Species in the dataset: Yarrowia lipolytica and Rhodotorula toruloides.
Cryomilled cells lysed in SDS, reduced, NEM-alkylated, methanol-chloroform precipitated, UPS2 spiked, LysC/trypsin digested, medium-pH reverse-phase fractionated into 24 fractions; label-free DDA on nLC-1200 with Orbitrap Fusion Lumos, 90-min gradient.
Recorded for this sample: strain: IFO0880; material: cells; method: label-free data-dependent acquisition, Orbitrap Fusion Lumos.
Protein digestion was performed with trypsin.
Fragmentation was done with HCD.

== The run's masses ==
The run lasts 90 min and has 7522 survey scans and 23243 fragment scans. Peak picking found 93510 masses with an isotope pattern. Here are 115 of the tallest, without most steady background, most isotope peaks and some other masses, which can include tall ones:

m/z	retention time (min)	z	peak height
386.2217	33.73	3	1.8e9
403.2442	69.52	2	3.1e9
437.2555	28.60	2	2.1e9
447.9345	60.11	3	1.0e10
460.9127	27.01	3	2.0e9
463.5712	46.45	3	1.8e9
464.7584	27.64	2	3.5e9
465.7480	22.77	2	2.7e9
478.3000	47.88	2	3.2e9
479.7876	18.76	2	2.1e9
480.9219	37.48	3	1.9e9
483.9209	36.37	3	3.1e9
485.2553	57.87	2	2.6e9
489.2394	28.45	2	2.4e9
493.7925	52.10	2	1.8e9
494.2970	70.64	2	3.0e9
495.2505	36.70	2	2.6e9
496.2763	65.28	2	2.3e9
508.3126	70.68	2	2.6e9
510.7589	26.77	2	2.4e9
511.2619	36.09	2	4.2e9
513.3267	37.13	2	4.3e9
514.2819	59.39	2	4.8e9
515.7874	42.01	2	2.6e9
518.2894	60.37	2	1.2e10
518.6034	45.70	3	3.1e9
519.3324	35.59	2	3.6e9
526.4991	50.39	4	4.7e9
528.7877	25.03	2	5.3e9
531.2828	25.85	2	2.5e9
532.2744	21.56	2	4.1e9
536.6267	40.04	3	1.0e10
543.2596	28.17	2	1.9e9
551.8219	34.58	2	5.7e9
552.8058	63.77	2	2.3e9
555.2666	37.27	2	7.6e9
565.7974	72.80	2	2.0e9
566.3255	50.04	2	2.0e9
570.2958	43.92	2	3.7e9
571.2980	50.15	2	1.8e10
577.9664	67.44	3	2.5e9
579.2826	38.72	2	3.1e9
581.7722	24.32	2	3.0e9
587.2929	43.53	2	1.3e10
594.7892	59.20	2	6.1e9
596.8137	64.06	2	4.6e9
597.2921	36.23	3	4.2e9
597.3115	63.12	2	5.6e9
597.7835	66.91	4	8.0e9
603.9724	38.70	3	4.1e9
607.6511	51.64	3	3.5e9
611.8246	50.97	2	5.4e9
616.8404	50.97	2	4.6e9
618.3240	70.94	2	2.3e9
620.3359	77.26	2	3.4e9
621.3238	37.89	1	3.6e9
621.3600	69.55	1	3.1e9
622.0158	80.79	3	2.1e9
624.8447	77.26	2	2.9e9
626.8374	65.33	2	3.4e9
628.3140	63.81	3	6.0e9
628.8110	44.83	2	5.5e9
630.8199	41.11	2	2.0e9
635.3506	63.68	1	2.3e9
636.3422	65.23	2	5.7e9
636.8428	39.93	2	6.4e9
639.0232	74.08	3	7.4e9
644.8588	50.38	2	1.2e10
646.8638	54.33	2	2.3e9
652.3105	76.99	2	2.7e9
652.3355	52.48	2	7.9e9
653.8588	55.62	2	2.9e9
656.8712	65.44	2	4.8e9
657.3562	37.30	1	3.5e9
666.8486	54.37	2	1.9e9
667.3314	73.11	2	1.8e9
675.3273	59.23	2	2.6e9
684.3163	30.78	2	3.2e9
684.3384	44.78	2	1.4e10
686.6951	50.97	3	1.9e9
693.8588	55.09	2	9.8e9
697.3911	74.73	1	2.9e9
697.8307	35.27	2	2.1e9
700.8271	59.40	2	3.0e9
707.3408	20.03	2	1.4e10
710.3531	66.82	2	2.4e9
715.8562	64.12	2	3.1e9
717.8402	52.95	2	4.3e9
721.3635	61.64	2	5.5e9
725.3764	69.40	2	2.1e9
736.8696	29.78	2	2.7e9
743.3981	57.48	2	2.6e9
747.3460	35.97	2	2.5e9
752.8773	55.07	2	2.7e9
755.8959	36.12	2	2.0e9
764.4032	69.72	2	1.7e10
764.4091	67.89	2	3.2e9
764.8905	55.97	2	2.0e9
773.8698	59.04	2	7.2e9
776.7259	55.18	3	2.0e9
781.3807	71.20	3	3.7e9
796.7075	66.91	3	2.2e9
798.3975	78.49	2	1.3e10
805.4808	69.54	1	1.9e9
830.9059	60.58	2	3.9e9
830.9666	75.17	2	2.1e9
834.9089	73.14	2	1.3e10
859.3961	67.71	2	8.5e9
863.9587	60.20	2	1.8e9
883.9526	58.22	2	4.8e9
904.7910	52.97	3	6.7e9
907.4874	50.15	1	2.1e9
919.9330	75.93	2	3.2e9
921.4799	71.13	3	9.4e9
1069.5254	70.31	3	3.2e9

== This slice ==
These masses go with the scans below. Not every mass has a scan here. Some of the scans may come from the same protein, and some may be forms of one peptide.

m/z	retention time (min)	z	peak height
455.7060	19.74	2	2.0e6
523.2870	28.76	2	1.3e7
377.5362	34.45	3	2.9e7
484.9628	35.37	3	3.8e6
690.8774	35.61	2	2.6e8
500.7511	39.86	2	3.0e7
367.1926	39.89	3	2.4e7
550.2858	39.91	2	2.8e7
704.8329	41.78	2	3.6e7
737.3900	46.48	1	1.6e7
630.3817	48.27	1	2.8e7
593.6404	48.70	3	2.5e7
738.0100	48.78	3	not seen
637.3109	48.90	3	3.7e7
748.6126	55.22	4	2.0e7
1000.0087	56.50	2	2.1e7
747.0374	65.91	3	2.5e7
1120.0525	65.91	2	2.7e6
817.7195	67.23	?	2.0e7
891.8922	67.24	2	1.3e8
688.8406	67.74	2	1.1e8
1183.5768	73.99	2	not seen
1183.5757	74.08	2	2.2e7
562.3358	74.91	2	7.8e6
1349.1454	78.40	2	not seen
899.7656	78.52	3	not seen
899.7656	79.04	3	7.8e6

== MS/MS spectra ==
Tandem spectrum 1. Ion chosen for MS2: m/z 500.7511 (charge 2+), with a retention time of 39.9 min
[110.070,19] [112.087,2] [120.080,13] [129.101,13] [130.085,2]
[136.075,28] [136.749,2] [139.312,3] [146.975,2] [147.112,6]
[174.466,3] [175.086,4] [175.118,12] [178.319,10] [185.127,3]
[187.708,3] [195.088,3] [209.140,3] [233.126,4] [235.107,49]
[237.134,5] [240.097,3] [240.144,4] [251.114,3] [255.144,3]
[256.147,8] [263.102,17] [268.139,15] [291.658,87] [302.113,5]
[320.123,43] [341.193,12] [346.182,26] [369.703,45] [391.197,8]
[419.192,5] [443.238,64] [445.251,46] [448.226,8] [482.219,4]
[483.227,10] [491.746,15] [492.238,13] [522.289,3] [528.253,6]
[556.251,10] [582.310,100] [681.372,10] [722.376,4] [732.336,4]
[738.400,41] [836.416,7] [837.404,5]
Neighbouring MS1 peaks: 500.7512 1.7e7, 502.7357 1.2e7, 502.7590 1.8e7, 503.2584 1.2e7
Top candidate: DFGVHVNGR
Conf.: very strong
Protein: Methionine aminopeptidase 2 (FGENESH: predicted gene_1.464, A0A0K3C6Y3)
Ion assignments:
110.070 H immonium
112.087 R-NH3 immonium
120.080 F immonium
175.118 y1
209.140 int(VH-CO)
235.107 a2
237.134 int(VH)
263.102 b2
291.658 y5++
302.113 b3-H2O
320.123 b3
341.193 y6++
346.182 y3
369.703 y7++
391.197 a4
419.192 b4
443.238 y8++
445.251 y4
491.746 prec-H2O++
492.238 prec-NH3++
528.253 a5
556.251 b5
582.310 y5
681.372 y6
738.400 y7

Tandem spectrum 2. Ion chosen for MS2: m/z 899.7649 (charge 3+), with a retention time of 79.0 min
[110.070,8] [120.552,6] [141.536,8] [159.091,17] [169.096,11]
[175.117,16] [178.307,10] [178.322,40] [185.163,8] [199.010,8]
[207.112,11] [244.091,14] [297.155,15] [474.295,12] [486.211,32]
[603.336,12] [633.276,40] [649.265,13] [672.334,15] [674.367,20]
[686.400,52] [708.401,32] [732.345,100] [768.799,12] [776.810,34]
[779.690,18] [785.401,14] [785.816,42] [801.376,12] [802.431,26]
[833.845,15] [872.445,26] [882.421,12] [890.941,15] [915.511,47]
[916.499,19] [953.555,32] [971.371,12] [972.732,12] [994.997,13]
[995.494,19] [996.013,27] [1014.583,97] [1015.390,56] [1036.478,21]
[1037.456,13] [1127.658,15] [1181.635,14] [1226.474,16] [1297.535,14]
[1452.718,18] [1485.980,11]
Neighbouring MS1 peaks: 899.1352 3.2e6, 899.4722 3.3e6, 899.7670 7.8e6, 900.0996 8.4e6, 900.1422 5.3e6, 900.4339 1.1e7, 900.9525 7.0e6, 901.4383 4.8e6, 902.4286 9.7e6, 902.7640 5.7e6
Top candidate: NEC[Nethylmaleimide]AAHYTPNAGDTIVLQAEDVLK
Conf.: strong
Protein: Methionine aminopeptidase 2 (FGENESH: predicted gene_1.464, A0A0K3C6Y3)
Ion assignments:
110.070 H immonium
244.091 b2
474.295 y4
603.336 y5
649.265 b11++
674.367 y6
776.810 b14-H2O++
785.401 y7-NH3
785.816 b14++
802.431 y7
833.845 b15-NH3++
915.511 y8
1014.583 y9
1015.390 b8
1127.658 y10
1226.474 b10
1297.535 b11

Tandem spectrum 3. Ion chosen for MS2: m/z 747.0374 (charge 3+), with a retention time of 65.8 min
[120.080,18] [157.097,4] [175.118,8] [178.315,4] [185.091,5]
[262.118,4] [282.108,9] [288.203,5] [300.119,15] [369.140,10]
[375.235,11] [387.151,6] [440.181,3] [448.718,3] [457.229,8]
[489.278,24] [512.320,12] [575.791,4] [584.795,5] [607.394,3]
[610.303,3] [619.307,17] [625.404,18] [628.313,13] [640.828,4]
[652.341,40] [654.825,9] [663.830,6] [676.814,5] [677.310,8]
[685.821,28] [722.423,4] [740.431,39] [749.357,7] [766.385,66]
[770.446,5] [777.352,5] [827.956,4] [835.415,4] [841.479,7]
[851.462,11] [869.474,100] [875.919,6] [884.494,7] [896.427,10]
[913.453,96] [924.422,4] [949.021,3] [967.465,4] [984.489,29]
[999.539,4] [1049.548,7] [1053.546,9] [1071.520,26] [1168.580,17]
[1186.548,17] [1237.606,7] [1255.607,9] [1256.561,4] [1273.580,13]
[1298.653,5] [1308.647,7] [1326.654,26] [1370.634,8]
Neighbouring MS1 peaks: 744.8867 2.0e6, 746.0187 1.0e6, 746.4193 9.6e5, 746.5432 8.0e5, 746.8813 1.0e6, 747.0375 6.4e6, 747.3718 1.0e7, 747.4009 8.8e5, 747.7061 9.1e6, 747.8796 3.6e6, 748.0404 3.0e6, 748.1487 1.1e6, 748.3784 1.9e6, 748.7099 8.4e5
Top candidate: ERLLLDEPSDSAFNYNSIR
Conf.: very strong
Protein: Methionine aminopeptidase 2 (FGENESH: predicted gene_1.464, A0A0K3C6Y3)
Ion assignments:
120.080 F immonium
157.097 int(PS-CO)
175.118 y1
185.091 int(PS)
262.118 int(FN)
282.108 int(PSD-H2O)
288.203 y2
300.119 int(PSD)
375.235 y3
387.151 int(PSDS)
448.718 y7-NH3++
457.229 y7++
489.278 y4
512.320 b4
575.791 b10-H2O++
584.795 b10++
607.394 b5-H2O
619.307 b11-H2O++
625.404 b5
628.313 b11++
652.341 y5
654.825 b12-H2O++
663.830 b12++
676.814 y12-H2O++
677.310 y12-NH3++
685.821 y12++
722.423 b6-H2O
740.431 b6
749.357 y6-NH3
766.385 y6
841.479 a7
851.462 b7-H2O
869.474 b7
875.919 b15++
896.427 y7-NH3
913.453 y7
924.422 b16-NH3++
967.465 y8-NH3
984.489 y8
1071.520 y9
1168.580 b10
1186.548 y10
1237.606 b11-H2O
1255.607 b11
1256.561 y11-NH3
1273.580 y11
1298.653 a12
1308.647 b12-H2O
1326.654 b12
1370.634 y12

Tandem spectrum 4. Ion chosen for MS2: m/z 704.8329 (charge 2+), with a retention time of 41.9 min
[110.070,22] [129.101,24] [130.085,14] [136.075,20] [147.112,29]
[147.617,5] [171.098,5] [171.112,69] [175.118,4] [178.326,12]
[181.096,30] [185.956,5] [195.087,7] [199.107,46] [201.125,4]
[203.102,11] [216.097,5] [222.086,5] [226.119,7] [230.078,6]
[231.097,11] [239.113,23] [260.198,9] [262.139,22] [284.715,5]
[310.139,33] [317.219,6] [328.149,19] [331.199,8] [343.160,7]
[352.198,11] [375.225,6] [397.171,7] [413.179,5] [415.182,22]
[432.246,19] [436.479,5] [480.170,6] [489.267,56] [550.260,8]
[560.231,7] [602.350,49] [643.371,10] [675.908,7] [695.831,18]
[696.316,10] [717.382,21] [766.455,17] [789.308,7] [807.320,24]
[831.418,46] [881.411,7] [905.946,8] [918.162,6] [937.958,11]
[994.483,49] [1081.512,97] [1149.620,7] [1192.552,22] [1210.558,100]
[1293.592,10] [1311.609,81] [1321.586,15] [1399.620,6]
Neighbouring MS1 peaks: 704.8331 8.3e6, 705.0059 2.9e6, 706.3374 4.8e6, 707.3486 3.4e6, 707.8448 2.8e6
Top candidate: PTESYNDIGGLDK
Conf.: very strong
Protein: 26S proteasome regulatory subunit 6A (RHTO0S_34e00474g, A0A061BK70)
Ion assignments:
129.101 y1-H2O
130.085 y1-NH3
136.075 Y immonium
147.112 y1
171.112 a2
181.096 b2-H2O
199.107 b2
203.102 int(TE-CO)
230.078 int(ND)
231.097 int(TE)
262.139 y2
310.139 b3-H2O
328.149 b3
343.160 int(NDI)
375.225 y3
397.171 b4-H2O
415.182 b4
432.246 y4
480.170 int(SYND)
489.267 y5
560.231 b5-H2O
602.350 y6
695.831 prec-H2O++
696.316 prec-NH3++
717.382 y7
789.308 b7-H2O
807.320 b7
831.418 y8
994.483 y9
1081.512 y10
1192.552 y11-H2O
1210.558 y11
1293.592 y12-H2O
1311.609 y12

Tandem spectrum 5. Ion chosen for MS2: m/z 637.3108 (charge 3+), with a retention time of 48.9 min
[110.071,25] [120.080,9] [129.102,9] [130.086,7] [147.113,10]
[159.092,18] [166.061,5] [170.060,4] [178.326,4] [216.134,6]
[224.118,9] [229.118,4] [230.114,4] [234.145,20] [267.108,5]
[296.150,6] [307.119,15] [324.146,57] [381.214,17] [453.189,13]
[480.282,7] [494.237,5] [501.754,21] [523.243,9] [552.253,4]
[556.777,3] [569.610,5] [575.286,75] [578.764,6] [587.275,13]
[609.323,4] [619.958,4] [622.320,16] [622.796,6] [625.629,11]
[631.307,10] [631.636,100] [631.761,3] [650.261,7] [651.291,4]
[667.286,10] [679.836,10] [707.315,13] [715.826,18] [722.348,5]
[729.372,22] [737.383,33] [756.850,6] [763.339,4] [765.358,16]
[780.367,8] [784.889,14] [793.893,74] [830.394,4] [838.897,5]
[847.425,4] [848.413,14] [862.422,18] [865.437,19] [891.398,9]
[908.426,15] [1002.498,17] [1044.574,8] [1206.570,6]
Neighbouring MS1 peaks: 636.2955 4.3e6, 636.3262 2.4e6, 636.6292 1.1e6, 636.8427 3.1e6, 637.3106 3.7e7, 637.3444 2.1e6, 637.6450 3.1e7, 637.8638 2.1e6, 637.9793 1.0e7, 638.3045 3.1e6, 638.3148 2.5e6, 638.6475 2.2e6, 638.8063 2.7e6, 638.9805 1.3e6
Top candidate: WHEVDLQHQGAEVFSK
Conf.: very strong
Protein: Helicase C-terminal domain-containing protein (AAT19DRAFT_11718, A0A2S9ZWD9)
Ion assignments:
110.071 H immonium
120.080 F immonium
129.102 y1-H2O
130.086 y1-NH3
147.113 y1
159.092 W immonium
216.134 y2-H2O
229.118 int(EV)
234.145 y2
267.108 int(HE)
296.150 a2
324.146 b2
381.214 y3
453.189 b3
480.282 y4
494.237 int(DLQH)
501.754 y9++
523.243 b8++
552.253 b4
556.777 y10-H2O++
575.286 y15+++
578.764 b9-NH3++
587.275 b9++
609.323 y5
622.320 y11++
631.307 prec-H2O+++
631.636 prec-NH3+++
667.286 b5
679.836 y12++
707.315 b12-NH3++
715.826 b12++
729.372 y13++
737.383 y7
756.850 b13-NH3++
765.358 b13++
780.367 b6
784.889 y14-H2O++
793.893 y14++
838.897 b14++
847.425 y8-H2O
848.413 y8-NH3
862.422 y15++
865.437 y8
891.398 b7-NH3
908.426 b7
1002.498 y9

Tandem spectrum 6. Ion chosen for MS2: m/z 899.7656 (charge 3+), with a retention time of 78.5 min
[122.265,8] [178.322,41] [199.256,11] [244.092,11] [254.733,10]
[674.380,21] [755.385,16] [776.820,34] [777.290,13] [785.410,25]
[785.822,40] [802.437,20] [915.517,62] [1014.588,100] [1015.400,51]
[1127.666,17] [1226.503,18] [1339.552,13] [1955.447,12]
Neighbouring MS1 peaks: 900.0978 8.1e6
Same precursor as scan 2. Shared peaks include scan 2's b2, b8, b14++, y6, y7, y8, y9 and y10.
Top candidate: NEC[Nethylmaleimide]AAHYTPNAGDTIVLQAEDVLK
Conf.: strong
Protein: Methionine aminopeptidase 2 (FGENESH: predicted gene_1.464, A0A0K3C6Y3)
Ion assignments:
244.092 b2
674.380 y6
776.820 b14-H2O++
777.290 b14-NH3++
785.410 y7-NH3
785.822 b14++
802.437 y7
915.517 y8
1014.588 y9
1015.400 b8
1127.666 y10
1226.503 b10

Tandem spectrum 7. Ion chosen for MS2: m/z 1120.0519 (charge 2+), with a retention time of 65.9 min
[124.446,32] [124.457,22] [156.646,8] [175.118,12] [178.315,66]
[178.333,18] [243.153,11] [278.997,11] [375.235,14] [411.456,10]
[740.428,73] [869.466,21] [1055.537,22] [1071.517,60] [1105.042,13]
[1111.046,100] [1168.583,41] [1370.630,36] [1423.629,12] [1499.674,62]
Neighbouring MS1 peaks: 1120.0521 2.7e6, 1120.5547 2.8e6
The same neutral mass as scan 3, at another charge and at about the same time. Shared peaks include scan 3's b6, b7, b10, y1, y3, y9 and y12.
Top candidate: ERLLLDEPSDSAFNYNSIR
Conf.: strong
Protein: Methionine aminopeptidase 2 (FGENESH: predicted gene_1.464, A0A0K3C6Y3)
Ion assignments:
175.118 y1
375.235 y3
740.428 b6
869.466 b7
1055.537 y18++
1071.517 y9
1111.046 prec-H2O++
1168.583 b10
1370.630 y12
1499.674 y13

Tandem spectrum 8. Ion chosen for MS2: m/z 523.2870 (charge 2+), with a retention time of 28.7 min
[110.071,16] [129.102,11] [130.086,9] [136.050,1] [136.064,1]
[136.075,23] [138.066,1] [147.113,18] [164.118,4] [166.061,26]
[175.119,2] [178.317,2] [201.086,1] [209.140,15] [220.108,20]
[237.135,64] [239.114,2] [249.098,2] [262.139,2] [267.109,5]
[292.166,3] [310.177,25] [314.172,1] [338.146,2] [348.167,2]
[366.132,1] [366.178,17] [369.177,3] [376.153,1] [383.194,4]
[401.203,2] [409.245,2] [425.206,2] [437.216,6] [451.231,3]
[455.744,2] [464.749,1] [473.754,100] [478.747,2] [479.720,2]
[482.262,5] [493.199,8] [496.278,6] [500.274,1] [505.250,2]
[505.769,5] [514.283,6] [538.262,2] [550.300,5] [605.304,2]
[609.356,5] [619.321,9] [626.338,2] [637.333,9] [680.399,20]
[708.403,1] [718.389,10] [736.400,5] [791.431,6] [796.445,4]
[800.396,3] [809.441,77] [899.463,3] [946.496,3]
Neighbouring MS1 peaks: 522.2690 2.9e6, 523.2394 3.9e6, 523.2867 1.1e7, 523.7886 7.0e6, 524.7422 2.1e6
Top candidate: VHEALSVYK
Conf.: very strong
Protein: Helicase C-terminal domain-containing protein (AAT19DRAFT_11718, A0A2S9ZWD9)
Ion assignments:
110.071 H immonium
129.102 y1-H2O
130.086 y1-NH3
136.075 Y immonium
147.113 y1
201.086 int(EA)
209.140 a2
237.135 b2
239.114 int(HE-CO)
249.098 int(HE-H2O)
267.109 int(HE)
292.166 y2-H2O
310.177 y2
314.172 int(EAL)
338.146 int(HEA)
348.167 b3-H2O
366.178 b3
401.203 int(EALS)
409.245 y3
437.216 b4
451.231 int(HEAL)
464.749 y8-H2O++
473.754 y8++
496.278 y4
514.283 prec-H2O++
550.300 b5
609.356 y5
619.321 b6-H2O
637.333 b6
680.399 y6
708.403 a7
718.389 b7-H2O
736.400 b7
791.431 y7-H2O
809.441 y7
899.463 b8
946.496 y8

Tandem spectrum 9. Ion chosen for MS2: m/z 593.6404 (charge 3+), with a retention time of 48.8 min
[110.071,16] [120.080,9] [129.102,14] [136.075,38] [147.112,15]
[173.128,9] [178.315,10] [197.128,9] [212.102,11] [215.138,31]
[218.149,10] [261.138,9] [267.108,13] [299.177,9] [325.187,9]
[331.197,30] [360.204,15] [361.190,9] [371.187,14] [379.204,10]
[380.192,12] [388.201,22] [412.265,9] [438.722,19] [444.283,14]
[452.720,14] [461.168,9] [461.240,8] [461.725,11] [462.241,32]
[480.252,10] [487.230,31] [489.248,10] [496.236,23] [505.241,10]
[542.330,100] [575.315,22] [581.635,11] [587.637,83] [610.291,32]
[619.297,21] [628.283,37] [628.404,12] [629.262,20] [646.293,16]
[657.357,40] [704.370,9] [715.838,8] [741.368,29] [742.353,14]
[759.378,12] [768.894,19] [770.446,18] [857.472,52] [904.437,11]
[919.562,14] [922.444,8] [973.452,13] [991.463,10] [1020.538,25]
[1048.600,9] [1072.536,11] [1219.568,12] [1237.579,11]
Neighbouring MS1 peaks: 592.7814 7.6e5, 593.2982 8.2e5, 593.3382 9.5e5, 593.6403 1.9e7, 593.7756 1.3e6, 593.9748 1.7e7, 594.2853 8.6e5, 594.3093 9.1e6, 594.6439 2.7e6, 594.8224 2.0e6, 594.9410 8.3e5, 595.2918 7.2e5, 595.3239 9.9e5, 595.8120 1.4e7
Top candidate: ELEHHLYSIDPNLAK
Conf.: very strong
Protein: Helicase C-terminal domain-containing protein (AAT19DRAFT_11718, A0A2S9ZWD9)
Ion assignments:
110.071 H immonium
129.102 y1-H2O
136.075 Y immonium
147.112 y1
212.102 int(PN)
215.138 a2
218.149 y2
267.108 int(EH)
325.187 int(PNL)
371.187 b6-H2O++
380.192 b6++
452.720 b7-H2O++
461.725 b7++
496.236 b8-H2O++
505.241 b8++
542.330 y5
587.637 prec-H2O+++
610.291 b10-H2O++
619.297 b10++
628.283 b5-H2O
646.293 b5
657.357 y6
704.370 y12++
715.838 b12-H2O++
741.368 b6-H2O
759.378 b6
768.894 y13++
770.446 y7
857.472 y8
904.437 b7-H2O
922.444 b7
991.463 b8-H2O
1020.538 y9
1219.568 b10-H2O
1237.579 b10

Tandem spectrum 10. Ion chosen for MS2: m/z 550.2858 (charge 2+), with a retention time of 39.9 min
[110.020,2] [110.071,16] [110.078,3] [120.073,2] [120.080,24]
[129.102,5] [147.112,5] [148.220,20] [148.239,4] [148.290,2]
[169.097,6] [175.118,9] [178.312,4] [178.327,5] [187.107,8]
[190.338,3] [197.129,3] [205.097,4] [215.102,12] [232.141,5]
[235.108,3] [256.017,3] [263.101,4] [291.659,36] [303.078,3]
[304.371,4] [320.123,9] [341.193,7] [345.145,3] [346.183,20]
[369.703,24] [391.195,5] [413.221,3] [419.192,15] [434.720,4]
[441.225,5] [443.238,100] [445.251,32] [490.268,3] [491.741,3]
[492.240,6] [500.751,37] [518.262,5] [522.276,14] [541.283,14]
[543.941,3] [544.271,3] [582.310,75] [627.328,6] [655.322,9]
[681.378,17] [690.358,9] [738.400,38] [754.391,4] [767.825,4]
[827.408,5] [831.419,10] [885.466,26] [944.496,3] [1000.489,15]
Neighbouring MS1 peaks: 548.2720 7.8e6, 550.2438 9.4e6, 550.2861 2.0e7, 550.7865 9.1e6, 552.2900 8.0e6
Compared with scan 1, the neutral mass is about 99.07 Da heavier. The peaks in common include that scan's y4, y5, y5++, y6, y6++, y7, y7++ and y8++. Shifted by that mass: scan 1's b3 to 419.192 (b4 here), b4 to 518.262 (b5 here), b5 to 655.322 (b6 here).
Top candidate: VDFGVHVNGR
Conf.: very strong
Protein: Methionine aminopeptidase 2 (FGENESH: predicted gene_1.464, A0A0K3C6Y3)
Ion assignments:
110.071 H immonium
120.080 F immonium
175.118 y1
187.107 a2
205.097 int(FG)
215.102 b2
232.141 y2
235.108 int(DF-CO)
263.101 int(DF)
291.659 y5++
320.123 int(DFG)
341.193 y6++
346.183 y3
369.703 y7++
391.195 a4
419.192 b4
434.720 b8++
441.225 int(FGVH)
443.238 y8++
445.251 y4
490.268 a5
491.741 y9-H2O++
492.240 y9-NH3++
500.751 y9++
518.262 b5
541.283 prec-H2O++
582.310 y5
627.328 a6
655.322 b6
681.378 y6
738.400 y7
754.391 b7
885.466 y8
1000.489 y9

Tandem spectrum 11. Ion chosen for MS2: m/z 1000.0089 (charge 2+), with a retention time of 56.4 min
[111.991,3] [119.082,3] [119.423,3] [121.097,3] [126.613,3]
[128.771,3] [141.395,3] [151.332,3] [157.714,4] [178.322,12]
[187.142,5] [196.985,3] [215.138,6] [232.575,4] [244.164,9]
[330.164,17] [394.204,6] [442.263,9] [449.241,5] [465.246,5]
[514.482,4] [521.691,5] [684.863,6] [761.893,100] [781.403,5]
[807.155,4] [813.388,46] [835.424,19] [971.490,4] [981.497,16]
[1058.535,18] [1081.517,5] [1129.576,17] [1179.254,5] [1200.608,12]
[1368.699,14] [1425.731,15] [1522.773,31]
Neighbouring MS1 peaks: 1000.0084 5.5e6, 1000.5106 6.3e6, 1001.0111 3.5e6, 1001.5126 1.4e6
Top candidate: TLDFPGPAAASTSAAAQPTPK
Conf.: very strong
Protein: BY PROTMAP: gi|472580434|gb|EMS18234.1| Homeodomain-like containing protein [Rhodosporidium toruloides NP11] gi|647395147|emb|CDR36351.1| RHTO0S02e00826g1_1 [Rhodosporidium toruloides] (FGENESH: predicted gene_1.425, A0A0K3C4K6)
Ion assignments:
187.142 a2
215.138 b2
244.164 y2
330.164 b3
394.204 int(PGPAA)
442.263 y4
465.246 int(PGPAAA)
684.863 y15++
761.893 y17++
835.424 y18++
1058.535 y11
1129.576 y12
1200.608 y13
1368.699 y15
1425.731 y16
1522.773 y17

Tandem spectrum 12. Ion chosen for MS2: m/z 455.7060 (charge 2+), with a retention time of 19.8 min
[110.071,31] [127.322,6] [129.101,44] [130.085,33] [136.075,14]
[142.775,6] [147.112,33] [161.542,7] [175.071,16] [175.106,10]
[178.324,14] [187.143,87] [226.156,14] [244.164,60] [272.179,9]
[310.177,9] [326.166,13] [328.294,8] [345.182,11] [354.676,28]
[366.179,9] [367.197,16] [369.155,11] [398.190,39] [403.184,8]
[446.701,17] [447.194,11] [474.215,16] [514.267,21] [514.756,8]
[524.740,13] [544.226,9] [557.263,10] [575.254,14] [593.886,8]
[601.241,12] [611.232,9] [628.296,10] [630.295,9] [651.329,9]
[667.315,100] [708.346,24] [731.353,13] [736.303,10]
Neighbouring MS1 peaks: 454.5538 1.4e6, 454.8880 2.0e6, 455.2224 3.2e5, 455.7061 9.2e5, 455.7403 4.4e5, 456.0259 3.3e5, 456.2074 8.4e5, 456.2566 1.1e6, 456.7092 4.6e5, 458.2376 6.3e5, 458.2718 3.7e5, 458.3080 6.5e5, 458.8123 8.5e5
Top candidate: DSGHFGYK
Conf.: very strong
Protein: Helicase C-terminal domain-containing protein (AAT19DRAFT_11718, A0A2S9ZWD9)
Ion assignments:
110.071 H immonium
129.101 y1-H2O
130.085 y1-NH3
136.075 Y immonium
147.112 y1
175.071 a2
310.177 y2
326.166 y5++
354.676 y6++
367.197 y3
398.190 y7++
446.701 prec-H2O++
447.194 prec-NH3++
514.267 y4
544.226 b5
601.241 b6
651.329 y5
708.346 y6

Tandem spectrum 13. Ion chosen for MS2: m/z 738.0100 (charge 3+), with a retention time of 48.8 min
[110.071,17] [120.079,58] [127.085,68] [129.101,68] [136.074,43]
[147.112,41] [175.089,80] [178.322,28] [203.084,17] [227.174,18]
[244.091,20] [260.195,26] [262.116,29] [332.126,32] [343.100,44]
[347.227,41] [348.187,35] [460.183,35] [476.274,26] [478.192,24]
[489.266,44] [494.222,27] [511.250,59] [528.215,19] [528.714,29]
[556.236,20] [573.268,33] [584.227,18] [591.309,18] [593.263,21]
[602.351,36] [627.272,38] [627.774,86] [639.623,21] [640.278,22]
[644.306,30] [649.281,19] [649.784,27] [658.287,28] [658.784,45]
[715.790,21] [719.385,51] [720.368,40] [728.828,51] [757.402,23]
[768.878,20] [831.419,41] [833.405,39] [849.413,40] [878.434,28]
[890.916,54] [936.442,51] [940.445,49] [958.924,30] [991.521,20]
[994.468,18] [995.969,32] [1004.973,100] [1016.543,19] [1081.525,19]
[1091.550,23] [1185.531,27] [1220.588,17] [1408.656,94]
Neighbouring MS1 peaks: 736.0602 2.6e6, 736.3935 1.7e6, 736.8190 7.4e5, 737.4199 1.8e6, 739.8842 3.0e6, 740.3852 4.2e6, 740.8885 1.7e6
Top candidate: AMEVDEKPTESYNDIGGLDK with an M+1 precursor
Conf.: very strong
Protein: 26S proteasome regulatory subunit 6A (RHTO0S_34e00474g, A0A061BK70)
Ion assignments:
129.101 y1-H2O
136.074 Y immonium
147.112 y1
175.089 a2
203.084 b2
332.126 b3
489.266 y5
528.215 b5-H2O
602.351 y6
768.878 y14++
831.419 y8
833.405 y15++
890.916 y16++
940.445 y17++
994.468 y9
995.969 y18-H2O++
1004.973 y18++
1081.525 y10
1408.656 y13

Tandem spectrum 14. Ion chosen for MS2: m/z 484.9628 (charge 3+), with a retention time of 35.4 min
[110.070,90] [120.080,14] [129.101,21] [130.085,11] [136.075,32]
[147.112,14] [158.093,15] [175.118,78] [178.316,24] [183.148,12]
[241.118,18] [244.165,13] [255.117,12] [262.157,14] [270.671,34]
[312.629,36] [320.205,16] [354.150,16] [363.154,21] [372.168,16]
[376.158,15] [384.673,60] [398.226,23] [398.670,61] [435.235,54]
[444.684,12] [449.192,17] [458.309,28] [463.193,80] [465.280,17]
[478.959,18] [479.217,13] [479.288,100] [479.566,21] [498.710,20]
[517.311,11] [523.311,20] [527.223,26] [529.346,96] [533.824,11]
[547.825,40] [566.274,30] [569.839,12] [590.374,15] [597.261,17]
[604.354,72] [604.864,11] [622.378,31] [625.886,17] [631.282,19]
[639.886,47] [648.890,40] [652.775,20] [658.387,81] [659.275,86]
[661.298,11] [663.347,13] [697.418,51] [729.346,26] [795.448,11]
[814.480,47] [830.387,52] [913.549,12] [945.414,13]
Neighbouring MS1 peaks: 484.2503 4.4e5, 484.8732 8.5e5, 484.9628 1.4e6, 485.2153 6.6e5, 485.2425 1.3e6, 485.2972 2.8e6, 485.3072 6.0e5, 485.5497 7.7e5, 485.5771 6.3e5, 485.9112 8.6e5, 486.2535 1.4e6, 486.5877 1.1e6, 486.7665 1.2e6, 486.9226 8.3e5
Top candidate: RINRVPLSSAIAR
Conf.: strong
Protein: BY PROTMAP: gi|472580434|gb|EMS18234.1| Homeodomain-like containing protein [Rhodosporidium toruloides NP11] gi|647395147|emb|CDR36351.1| RHTO0S02e00826g1_1 [Rhodosporidium toruloides] (FGENESH: predicted gene_1.425, A0A0K3C4K6)
Ion assignments:
158.093 y1-NH3
175.118 y1
262.157 b4-NH3++
270.671 b4++
320.205 b5++
478.959 prec-H2O+++
479.288 prec-NH3+++
517.311 y5
523.311 b4-NH3
547.825 b10++
622.378 b5-NH3
639.886 b12++
648.890 y12++
814.480 y8
913.549 y9

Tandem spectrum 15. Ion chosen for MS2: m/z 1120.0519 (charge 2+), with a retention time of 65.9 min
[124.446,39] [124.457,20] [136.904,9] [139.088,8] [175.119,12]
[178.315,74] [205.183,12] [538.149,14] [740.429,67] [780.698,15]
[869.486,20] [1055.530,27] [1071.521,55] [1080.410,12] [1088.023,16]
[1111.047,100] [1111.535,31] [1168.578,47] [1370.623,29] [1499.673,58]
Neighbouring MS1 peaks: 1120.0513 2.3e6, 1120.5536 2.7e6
The same precursor as scan 7 and at about the same time. The peaks in common include that scan's b6, b10, y1, y9, y12, y13 and y18++.
Top candidate: ERLLLDEPSDSAFNYNSIR
Conf.: strong
Protein: Methionine aminopeptidase 2 (FGENESH: predicted gene_1.464, A0A0K3C6Y3)
Ion assignments:
175.119 y1
740.429 b6
1055.530 y18++
1071.521 y9
1111.047 prec-H2O++
1111.535 prec-NH3++
1168.578 b10
1370.623 y12
1499.673 y13

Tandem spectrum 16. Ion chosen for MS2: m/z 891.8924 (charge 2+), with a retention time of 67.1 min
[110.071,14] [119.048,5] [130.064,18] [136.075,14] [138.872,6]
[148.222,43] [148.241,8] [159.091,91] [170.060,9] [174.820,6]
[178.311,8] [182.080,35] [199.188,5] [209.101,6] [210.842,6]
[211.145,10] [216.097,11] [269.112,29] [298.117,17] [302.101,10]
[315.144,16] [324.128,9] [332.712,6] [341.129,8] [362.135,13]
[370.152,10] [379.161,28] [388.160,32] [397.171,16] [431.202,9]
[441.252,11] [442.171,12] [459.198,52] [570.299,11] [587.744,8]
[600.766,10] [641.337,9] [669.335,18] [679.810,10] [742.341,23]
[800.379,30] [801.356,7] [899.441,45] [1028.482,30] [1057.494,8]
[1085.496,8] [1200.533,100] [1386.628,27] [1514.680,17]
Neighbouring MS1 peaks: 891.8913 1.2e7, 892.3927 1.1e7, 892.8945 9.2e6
Top candidate: YSHAPLMVEGDWQSY
Conf.: very strong
Protein: RHTO0S08e00166g1_1 (RHTO0S_08e00166g, A0A061B8W7)
Ion assignments:
110.071 H immonium
136.075 Y immonium
159.091 W immonium
182.080 y1
209.101 int(HA)
211.145 int(PL)
216.097 int(QS)
269.112 y2
315.144 int(WQ)
370.152 b3-H2O
379.161 y3-H2O
388.160 b3
397.171 y3
431.202 a4
441.252 int(PLMV)
459.198 b4
600.766 b11++
641.337 a6
669.335 b6
800.379 b7
801.356 b14++
899.441 b8
1028.482 b9
1085.496 b10
1200.533 b11
1386.628 b12
1514.680 b13

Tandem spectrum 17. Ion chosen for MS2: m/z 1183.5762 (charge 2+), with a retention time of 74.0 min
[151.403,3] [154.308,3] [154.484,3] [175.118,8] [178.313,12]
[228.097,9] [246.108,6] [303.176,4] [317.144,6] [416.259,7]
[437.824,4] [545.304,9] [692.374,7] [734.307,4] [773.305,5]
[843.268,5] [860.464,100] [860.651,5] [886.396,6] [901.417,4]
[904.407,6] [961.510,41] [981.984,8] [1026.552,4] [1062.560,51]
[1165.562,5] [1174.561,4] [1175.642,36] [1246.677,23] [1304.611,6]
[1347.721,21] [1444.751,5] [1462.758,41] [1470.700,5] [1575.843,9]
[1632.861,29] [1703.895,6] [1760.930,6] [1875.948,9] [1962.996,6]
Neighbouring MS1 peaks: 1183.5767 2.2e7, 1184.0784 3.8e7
Top candidate: SSAASSN[Deamidated]GAGIDTALTTPAFELQR
Conf.: very strong
Protein: Helicase C-terminal domain-containing protein (AAT19DRAFT_11718, A0A2S9ZWD9)
Ion assignments:
175.118 y1
228.097 b3-H2O
246.108 b3
303.176 y2
317.144 b4
416.259 y3
545.304 y4
692.374 y5
734.307 b9
773.305 b10-H2O
860.464 y7
886.396 b11-H2O
904.407 b11
961.510 y8
981.984 y19++
1062.560 y9
1174.561 prec-H2O++
1175.642 y10
1246.677 y11
1304.611 b15
1347.721 y12
1444.751 y13-H2O
1462.758 y13
1575.843 y14
1632.861 y15
1703.895 y16
1760.930 y17
1875.948 y18
1962.996 y19

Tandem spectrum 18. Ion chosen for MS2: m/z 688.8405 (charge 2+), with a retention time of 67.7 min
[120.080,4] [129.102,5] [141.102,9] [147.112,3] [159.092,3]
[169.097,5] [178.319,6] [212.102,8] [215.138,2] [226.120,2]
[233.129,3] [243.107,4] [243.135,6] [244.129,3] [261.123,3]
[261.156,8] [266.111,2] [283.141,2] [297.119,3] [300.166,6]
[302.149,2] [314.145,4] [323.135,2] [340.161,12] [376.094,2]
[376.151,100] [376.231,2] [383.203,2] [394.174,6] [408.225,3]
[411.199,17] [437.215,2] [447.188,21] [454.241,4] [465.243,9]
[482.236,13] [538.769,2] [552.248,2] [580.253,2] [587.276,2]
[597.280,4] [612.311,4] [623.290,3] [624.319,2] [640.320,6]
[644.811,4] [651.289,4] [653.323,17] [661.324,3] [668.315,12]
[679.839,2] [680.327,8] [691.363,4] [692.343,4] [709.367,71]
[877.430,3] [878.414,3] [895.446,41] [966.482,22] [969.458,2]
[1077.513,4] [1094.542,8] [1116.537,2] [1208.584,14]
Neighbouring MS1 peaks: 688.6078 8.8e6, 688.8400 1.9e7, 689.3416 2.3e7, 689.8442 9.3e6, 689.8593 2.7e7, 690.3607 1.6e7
Top candidate: APNQAWPFGFNK
Conf.: very strong
Protein: Uncharacterized protein (Rt10032_c04g1760, A0A511KBJ5)
Ion assignments:
120.080 F immonium
129.102 y1-H2O
141.102 a2
147.112 y1
159.092 W immonium
169.097 b2
212.102 int(PN)
243.107 int(NQ)
244.129 y2-NH3
261.156 y2
266.111 b3-NH3
283.141 b3
302.149 int(PFG)
314.145 int(NQA)
340.161 int(PNQ)
383.203 a4
394.174 b4-NH3
408.225 y3
411.199 b4
454.241 a5
465.243 y4
482.236 b5
597.280 int(PNQAW)
612.311 y5
640.320 a6
644.811 y11-NH3++
651.289 b6-NH3
653.323 y11++
668.315 b6
679.839 prec-H2O++
680.327 prec-NH3++
692.343 y6-NH3
709.367 y6
878.414 y7-NH3
895.446 y7
966.482 y8
969.458 b9
1077.513 y9-NH3
1094.542 y9
1208.584 y10

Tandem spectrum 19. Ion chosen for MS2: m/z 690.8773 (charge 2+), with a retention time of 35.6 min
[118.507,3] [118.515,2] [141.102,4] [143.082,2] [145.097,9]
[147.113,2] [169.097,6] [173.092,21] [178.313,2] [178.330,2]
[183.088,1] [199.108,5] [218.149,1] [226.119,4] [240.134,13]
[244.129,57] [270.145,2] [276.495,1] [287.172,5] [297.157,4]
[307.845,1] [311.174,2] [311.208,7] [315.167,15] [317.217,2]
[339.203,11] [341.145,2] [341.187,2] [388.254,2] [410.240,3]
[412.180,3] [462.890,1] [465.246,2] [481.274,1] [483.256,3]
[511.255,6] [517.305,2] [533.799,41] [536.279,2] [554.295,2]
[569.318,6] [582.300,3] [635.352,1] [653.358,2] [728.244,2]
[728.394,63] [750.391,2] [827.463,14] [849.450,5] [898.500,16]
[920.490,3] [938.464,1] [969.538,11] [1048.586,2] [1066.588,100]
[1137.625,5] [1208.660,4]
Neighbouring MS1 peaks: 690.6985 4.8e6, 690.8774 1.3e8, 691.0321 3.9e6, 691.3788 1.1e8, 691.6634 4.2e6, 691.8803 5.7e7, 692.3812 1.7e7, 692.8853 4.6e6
Top candidate: TAAAPAAVPNEAVAK
Conf.: very strong
Protein: Methionine aminopeptidase 2 (FGENESH: predicted gene_1.464, A0A0K3C6Y3)
Ion assignments:
141.102 int(AP-CO)
143.082 int(AA)
145.097 a2
147.113 y1
169.097 int(AP)
173.092 b2
218.149 y2
226.119 b3-H2O
240.134 int(AAP)
244.129 b3
287.172 a4
297.157 b4-H2O
311.174 int(VPN)
315.167 b4
317.217 y3
339.203 int(PAAV)
341.145 int(PNE)
388.254 y4
412.180 int(PNEA)
465.246 b6-H2O
483.256 b6
517.305 y5
533.799 y11++
536.279 b7-H2O
554.295 b7
569.318 y12++
635.352 b8-H2O
653.358 b8
728.394 y7
827.463 y8
898.500 y9
969.538 y10
1048.586 y11-H2O
1066.588 y11
1137.625 y12
1208.660 y13

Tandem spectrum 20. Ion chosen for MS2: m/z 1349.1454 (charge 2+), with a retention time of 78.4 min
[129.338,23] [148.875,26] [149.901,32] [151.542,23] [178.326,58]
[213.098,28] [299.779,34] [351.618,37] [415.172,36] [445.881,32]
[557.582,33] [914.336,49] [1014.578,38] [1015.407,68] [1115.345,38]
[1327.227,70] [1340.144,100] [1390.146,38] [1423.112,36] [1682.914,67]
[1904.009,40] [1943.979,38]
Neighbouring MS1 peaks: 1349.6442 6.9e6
Top candidate: NEC[Nethylmaleimide]AAHYTPNAGDTIVLQAEDVLK
Conf.: weak
Protein: Methionine aminopeptidase 2 (FGENESH: predicted gene_1.464, A0A0K3C6Y3), if the peptide is right
Ion assignments:
914.336 b7
1014.578 y9
1015.407 b8
1340.144 prec-H2O++
1682.914 y16

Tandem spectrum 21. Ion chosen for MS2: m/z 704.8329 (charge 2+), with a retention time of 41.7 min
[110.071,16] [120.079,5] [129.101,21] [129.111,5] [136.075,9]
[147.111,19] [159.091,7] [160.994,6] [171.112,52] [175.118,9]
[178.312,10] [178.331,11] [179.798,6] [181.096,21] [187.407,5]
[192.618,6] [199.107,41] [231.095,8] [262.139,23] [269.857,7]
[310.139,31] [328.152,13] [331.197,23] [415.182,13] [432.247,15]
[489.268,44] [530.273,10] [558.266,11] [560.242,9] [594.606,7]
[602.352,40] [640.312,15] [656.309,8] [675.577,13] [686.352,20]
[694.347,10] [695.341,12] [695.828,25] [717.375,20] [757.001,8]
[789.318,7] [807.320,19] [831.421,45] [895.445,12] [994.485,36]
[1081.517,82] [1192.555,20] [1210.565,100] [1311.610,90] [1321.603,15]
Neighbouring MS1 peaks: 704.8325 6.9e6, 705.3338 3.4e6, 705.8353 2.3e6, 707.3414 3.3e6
Same precursor as scan 4 and at about the same time. Shared peaks include scan 4's y5, y6, y7, y8, y9, y10, y11 and y12.
Top candidate: PTESYNDIGGLDK
Conf.: very strong
Protein: 26S proteasome regulatory subunit 6A (RHTO0S_34e00474g, A0A061BK70)
Ion assignments:
129.101 y1-H2O
136.075 Y immonium
147.111 y1
171.112 a2
181.096 b2-H2O
199.107 b2
262.139 y2
310.139 b3-H2O
328.152 b3
415.182 b4
432.247 y4
489.268 y5
560.242 b5-H2O
602.352 y6
656.309 y12++
695.828 prec-H2O++
717.375 y7
789.318 b7-H2O
807.320 b7
831.421 y8
994.485 y9
1081.517 y10
1192.555 y11-H2O
1210.565 y11
1311.610 y12

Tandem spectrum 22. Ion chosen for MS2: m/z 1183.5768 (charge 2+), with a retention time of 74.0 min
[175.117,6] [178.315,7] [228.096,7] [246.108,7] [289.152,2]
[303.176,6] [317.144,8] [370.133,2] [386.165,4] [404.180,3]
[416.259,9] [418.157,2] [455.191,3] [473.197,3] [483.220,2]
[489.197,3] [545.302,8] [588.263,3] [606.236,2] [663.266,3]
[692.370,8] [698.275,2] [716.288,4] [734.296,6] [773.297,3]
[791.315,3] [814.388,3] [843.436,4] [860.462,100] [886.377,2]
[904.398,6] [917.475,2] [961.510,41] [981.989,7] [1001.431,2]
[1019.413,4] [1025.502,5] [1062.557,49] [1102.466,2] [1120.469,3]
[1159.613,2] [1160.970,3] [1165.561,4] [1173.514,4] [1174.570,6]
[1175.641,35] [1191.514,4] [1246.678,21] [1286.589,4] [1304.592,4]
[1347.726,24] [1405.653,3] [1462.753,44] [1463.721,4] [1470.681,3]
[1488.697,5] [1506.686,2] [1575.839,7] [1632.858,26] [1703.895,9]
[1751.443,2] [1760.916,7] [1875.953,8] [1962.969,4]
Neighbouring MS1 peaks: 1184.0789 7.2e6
The same precursor as scan 17 and at about the same time. Shared peaks include scan 17's y13, y14, y15, y16, y17, y18, y19 and y19++.
Top candidate: SSAASSN[Deamidated]GAGIDTALTTPAFELQR
Conf.: very strong
Protein: Helicase C-terminal domain-containing protein (AAT19DRAFT_11718, A0A2S9ZWD9)
Ion assignments:
175.117 y1
228.096 b3-H2O
246.108 b3
289.152 a4
303.176 y2
317.144 b4
386.165 b5-H2O
404.180 b5
416.259 y3
473.197 b6-H2O
545.302 y4
606.236 b7
663.266 b8
692.370 y5
716.288 b9-H2O
734.296 b9
773.297 b10-H2O
791.315 b10
843.436 y7-NH3
860.462 y7
886.377 b11-H2O
904.398 b11
961.510 y8
981.989 y19++
1019.413 b12
1025.502 y20++
1062.557 y9
1102.466 b13-H2O
1120.469 b13
1173.514 b14-H2O
1174.570 prec-H2O++
1175.641 y10
1191.514 b14
1246.678 y11
1286.589 b15-H2O
1304.592 b15
1347.726 y12
1405.653 b16
1462.753 y13
1488.697 b17-H2O
1506.686 b17
1575.839 y14
1632.858 y15
1703.895 y16
1760.916 y17
1875.953 y18
1962.969 y19

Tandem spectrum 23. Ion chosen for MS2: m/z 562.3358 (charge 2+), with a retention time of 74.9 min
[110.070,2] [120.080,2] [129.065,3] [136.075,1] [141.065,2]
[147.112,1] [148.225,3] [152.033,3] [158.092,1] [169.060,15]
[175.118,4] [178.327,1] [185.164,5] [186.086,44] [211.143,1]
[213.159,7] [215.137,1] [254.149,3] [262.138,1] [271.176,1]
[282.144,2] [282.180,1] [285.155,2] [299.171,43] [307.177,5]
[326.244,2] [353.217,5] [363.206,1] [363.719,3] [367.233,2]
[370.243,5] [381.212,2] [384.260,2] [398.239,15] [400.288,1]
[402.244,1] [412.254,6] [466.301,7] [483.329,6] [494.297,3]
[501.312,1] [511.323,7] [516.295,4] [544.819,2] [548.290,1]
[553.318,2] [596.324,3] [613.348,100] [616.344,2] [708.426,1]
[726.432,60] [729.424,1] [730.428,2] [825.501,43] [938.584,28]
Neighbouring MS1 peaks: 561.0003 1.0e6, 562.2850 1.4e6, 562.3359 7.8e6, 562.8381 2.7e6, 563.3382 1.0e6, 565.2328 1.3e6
Top candidate: GQLVLPPLMR
Conf.: very strong
Protein: Protein transporter SEC24 (FGENESH: predicted gene_9.105, A0A0K3CIY3)
Ion assignments:
158.092 a2
169.060 b2-NH3
175.118 y1
185.164 int(LV-CO)
186.086 b2
211.143 int(LP)
213.159 int(LV)
271.176 a3
282.144 b3-NH3
299.171 b3
307.177 y5++
326.244 int(LVL)
363.719 y6++
370.243 a4
381.212 b4-NH3
398.239 b4
483.329 a5
494.297 b5-NH3
511.323 b5
516.295 y4
596.324 y5-NH3
613.348 y5
726.432 y6
825.501 y7
938.584 y8

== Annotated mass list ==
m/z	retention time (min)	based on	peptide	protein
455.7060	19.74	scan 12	DSGHFGYK	Helicase C-terminal domain-containing protein (A0A2S9ZWD9)
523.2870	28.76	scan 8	VHEALSVYK	Helicase C-terminal domain-containing protein (A0A2S9ZWD9)
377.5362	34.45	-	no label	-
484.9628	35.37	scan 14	RINRVPLSSAIAR	BY PROTMAP: gi|472580434|gb|EMS18234.1| Homeodomain-like containing protein [Rhodosporidium toruloides NP11] gi|647395147|emb|CDR36351.1| RHTO0S02e00826g1_1 [Rhodosporidium toruloides] (A0A0K3C4K6)
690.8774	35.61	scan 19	TAAAPAAVPNEAVAK	Methionine aminopeptidase 2 (A0A0K3C6Y3)
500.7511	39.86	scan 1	DFGVHVNGR	Methionine aminopeptidase 2 (A0A0K3C6Y3)
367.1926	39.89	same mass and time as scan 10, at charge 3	VDFGVHVNGR	Methionine aminopeptidase 2 (A0A0K3C6Y3)
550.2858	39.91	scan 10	VDFGVHVNGR	Methionine aminopeptidase 2 (A0A0K3C6Y3)
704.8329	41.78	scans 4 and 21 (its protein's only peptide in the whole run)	PTESYNDIGGLDK	26S proteasome regulatory subunit 6A (A0A061BK70) (rests on one peptide)
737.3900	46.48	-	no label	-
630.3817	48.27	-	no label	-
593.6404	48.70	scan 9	ELEHHLYSIDPNLAK	Helicase C-terminal domain-containing protein (A0A2S9ZWD9)
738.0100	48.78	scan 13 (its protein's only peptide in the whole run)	AMEVDEKPTESYNDIGGLDK with an M+1 precursor	26S proteasome regulatory subunit 6A (A0A061BK70) (rests on one peptide)
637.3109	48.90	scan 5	WHEVDLQHQGAEVFSK	Helicase C-terminal domain-containing protein (A0A2S9ZWD9)
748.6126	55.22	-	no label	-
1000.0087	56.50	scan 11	TLDFPGPAAASTSAAAQPTPK	BY PROTMAP: gi|472580434|gb|EMS18234.1| Homeodomain-like containing protein [Rhodosporidium toruloides NP11] gi|647395147|emb|CDR36351.1| RHTO0S02e00826g1_1 [Rhodosporidium toruloides] (A0A0K3C4K6)
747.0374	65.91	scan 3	ERLLLDEPSDSAFNYNSIR	Methionine aminopeptidase 2 (A0A0K3C6Y3)
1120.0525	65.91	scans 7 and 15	ERLLLDEPSDSAFNYNSIR	Methionine aminopeptidase 2 (A0A0K3C6Y3)
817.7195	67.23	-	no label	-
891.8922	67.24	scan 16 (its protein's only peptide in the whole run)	YSHAPLMVEGDWQSY	RHTO0S08e00166g1_1 (A0A061B8W7) (rests on one peptide)
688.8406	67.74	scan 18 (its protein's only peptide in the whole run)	APNQAWPFGFNK	Uncharacterized protein (A0A511KBJ5) (rests on one peptide)
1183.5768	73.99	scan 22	SSAASSN[Deamidated]GAGIDTALTTPAFELQR	Helicase C-terminal domain-containing protein (A0A2S9ZWD9)
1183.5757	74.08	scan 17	SSAASSN[Deamidated]GAGIDTALTTPAFELQR	Helicase C-terminal domain-containing protein (A0A2S9ZWD9)
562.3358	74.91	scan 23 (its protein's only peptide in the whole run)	GQLVLPPLMR	Protein transporter SEC24 (A0A0K3CIY3) (rests on one peptide)
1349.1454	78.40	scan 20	NEC[Nethylmaleimide]AAHYTPNAGDTIVLQAEDVLK (uncertain)	Methionine aminopeptidase 2 (A0A0K3C6Y3), if the peptide is right
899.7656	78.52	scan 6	NEC[Nethylmaleimide]AAHYTPNAGDTIVLQAEDVLK	Methionine aminopeptidase 2 (A0A0K3C6Y3)
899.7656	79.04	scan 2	NEC[Nethylmaleimide]AAHYTPNAGDTIVLQAEDVLK	Methionine aminopeptidase 2 (A0A0K3C6Y3)

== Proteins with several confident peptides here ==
- Scans 1, 2, 3, 6, 7, 10, 15 and 19: 5 peptides of Methionine aminopeptidase 2 (FGENESH: predicted gene_1.464, A0A0K3C6Y3). These scans cover residues 2-16, 119-137 and 193-226 of its 455 residues. Scan 20 may belong here too.
- Scans 4, 13 and 21: 2 peptides of 26S proteasome regulatory subunit 6A (RHTO0S_34e00474g, A0A061BK70). These scans cover residues 197-216 of its 462 residues.
- Scans 5, 8, 9, 12, 17 and 22: 5 peptides of Helicase C-terminal domain-containing protein (AAT19DRAFT_11718, A0A2S9ZWD9). These scans cover residues 917-932, 1522-1536, 1810-1817, 1847-1855 and 2373-2396 of its 2424 residues.
- Scans 11 and 14: 2 peptides of BY PROTMAP: gi|472580434|gb|EMS18234.1| Homeodomain-like containing protein [Rhodosporidium toruloides NP11] gi|647395147|emb|CDR36351.1| RHTO0S02e00826g1_1 [Rhodosporidium toruloides] (FGENESH: predicted gene_1.425, A0A0K3C4K6). These scans cover residues 296-316 and 356-368 of its 688 residues.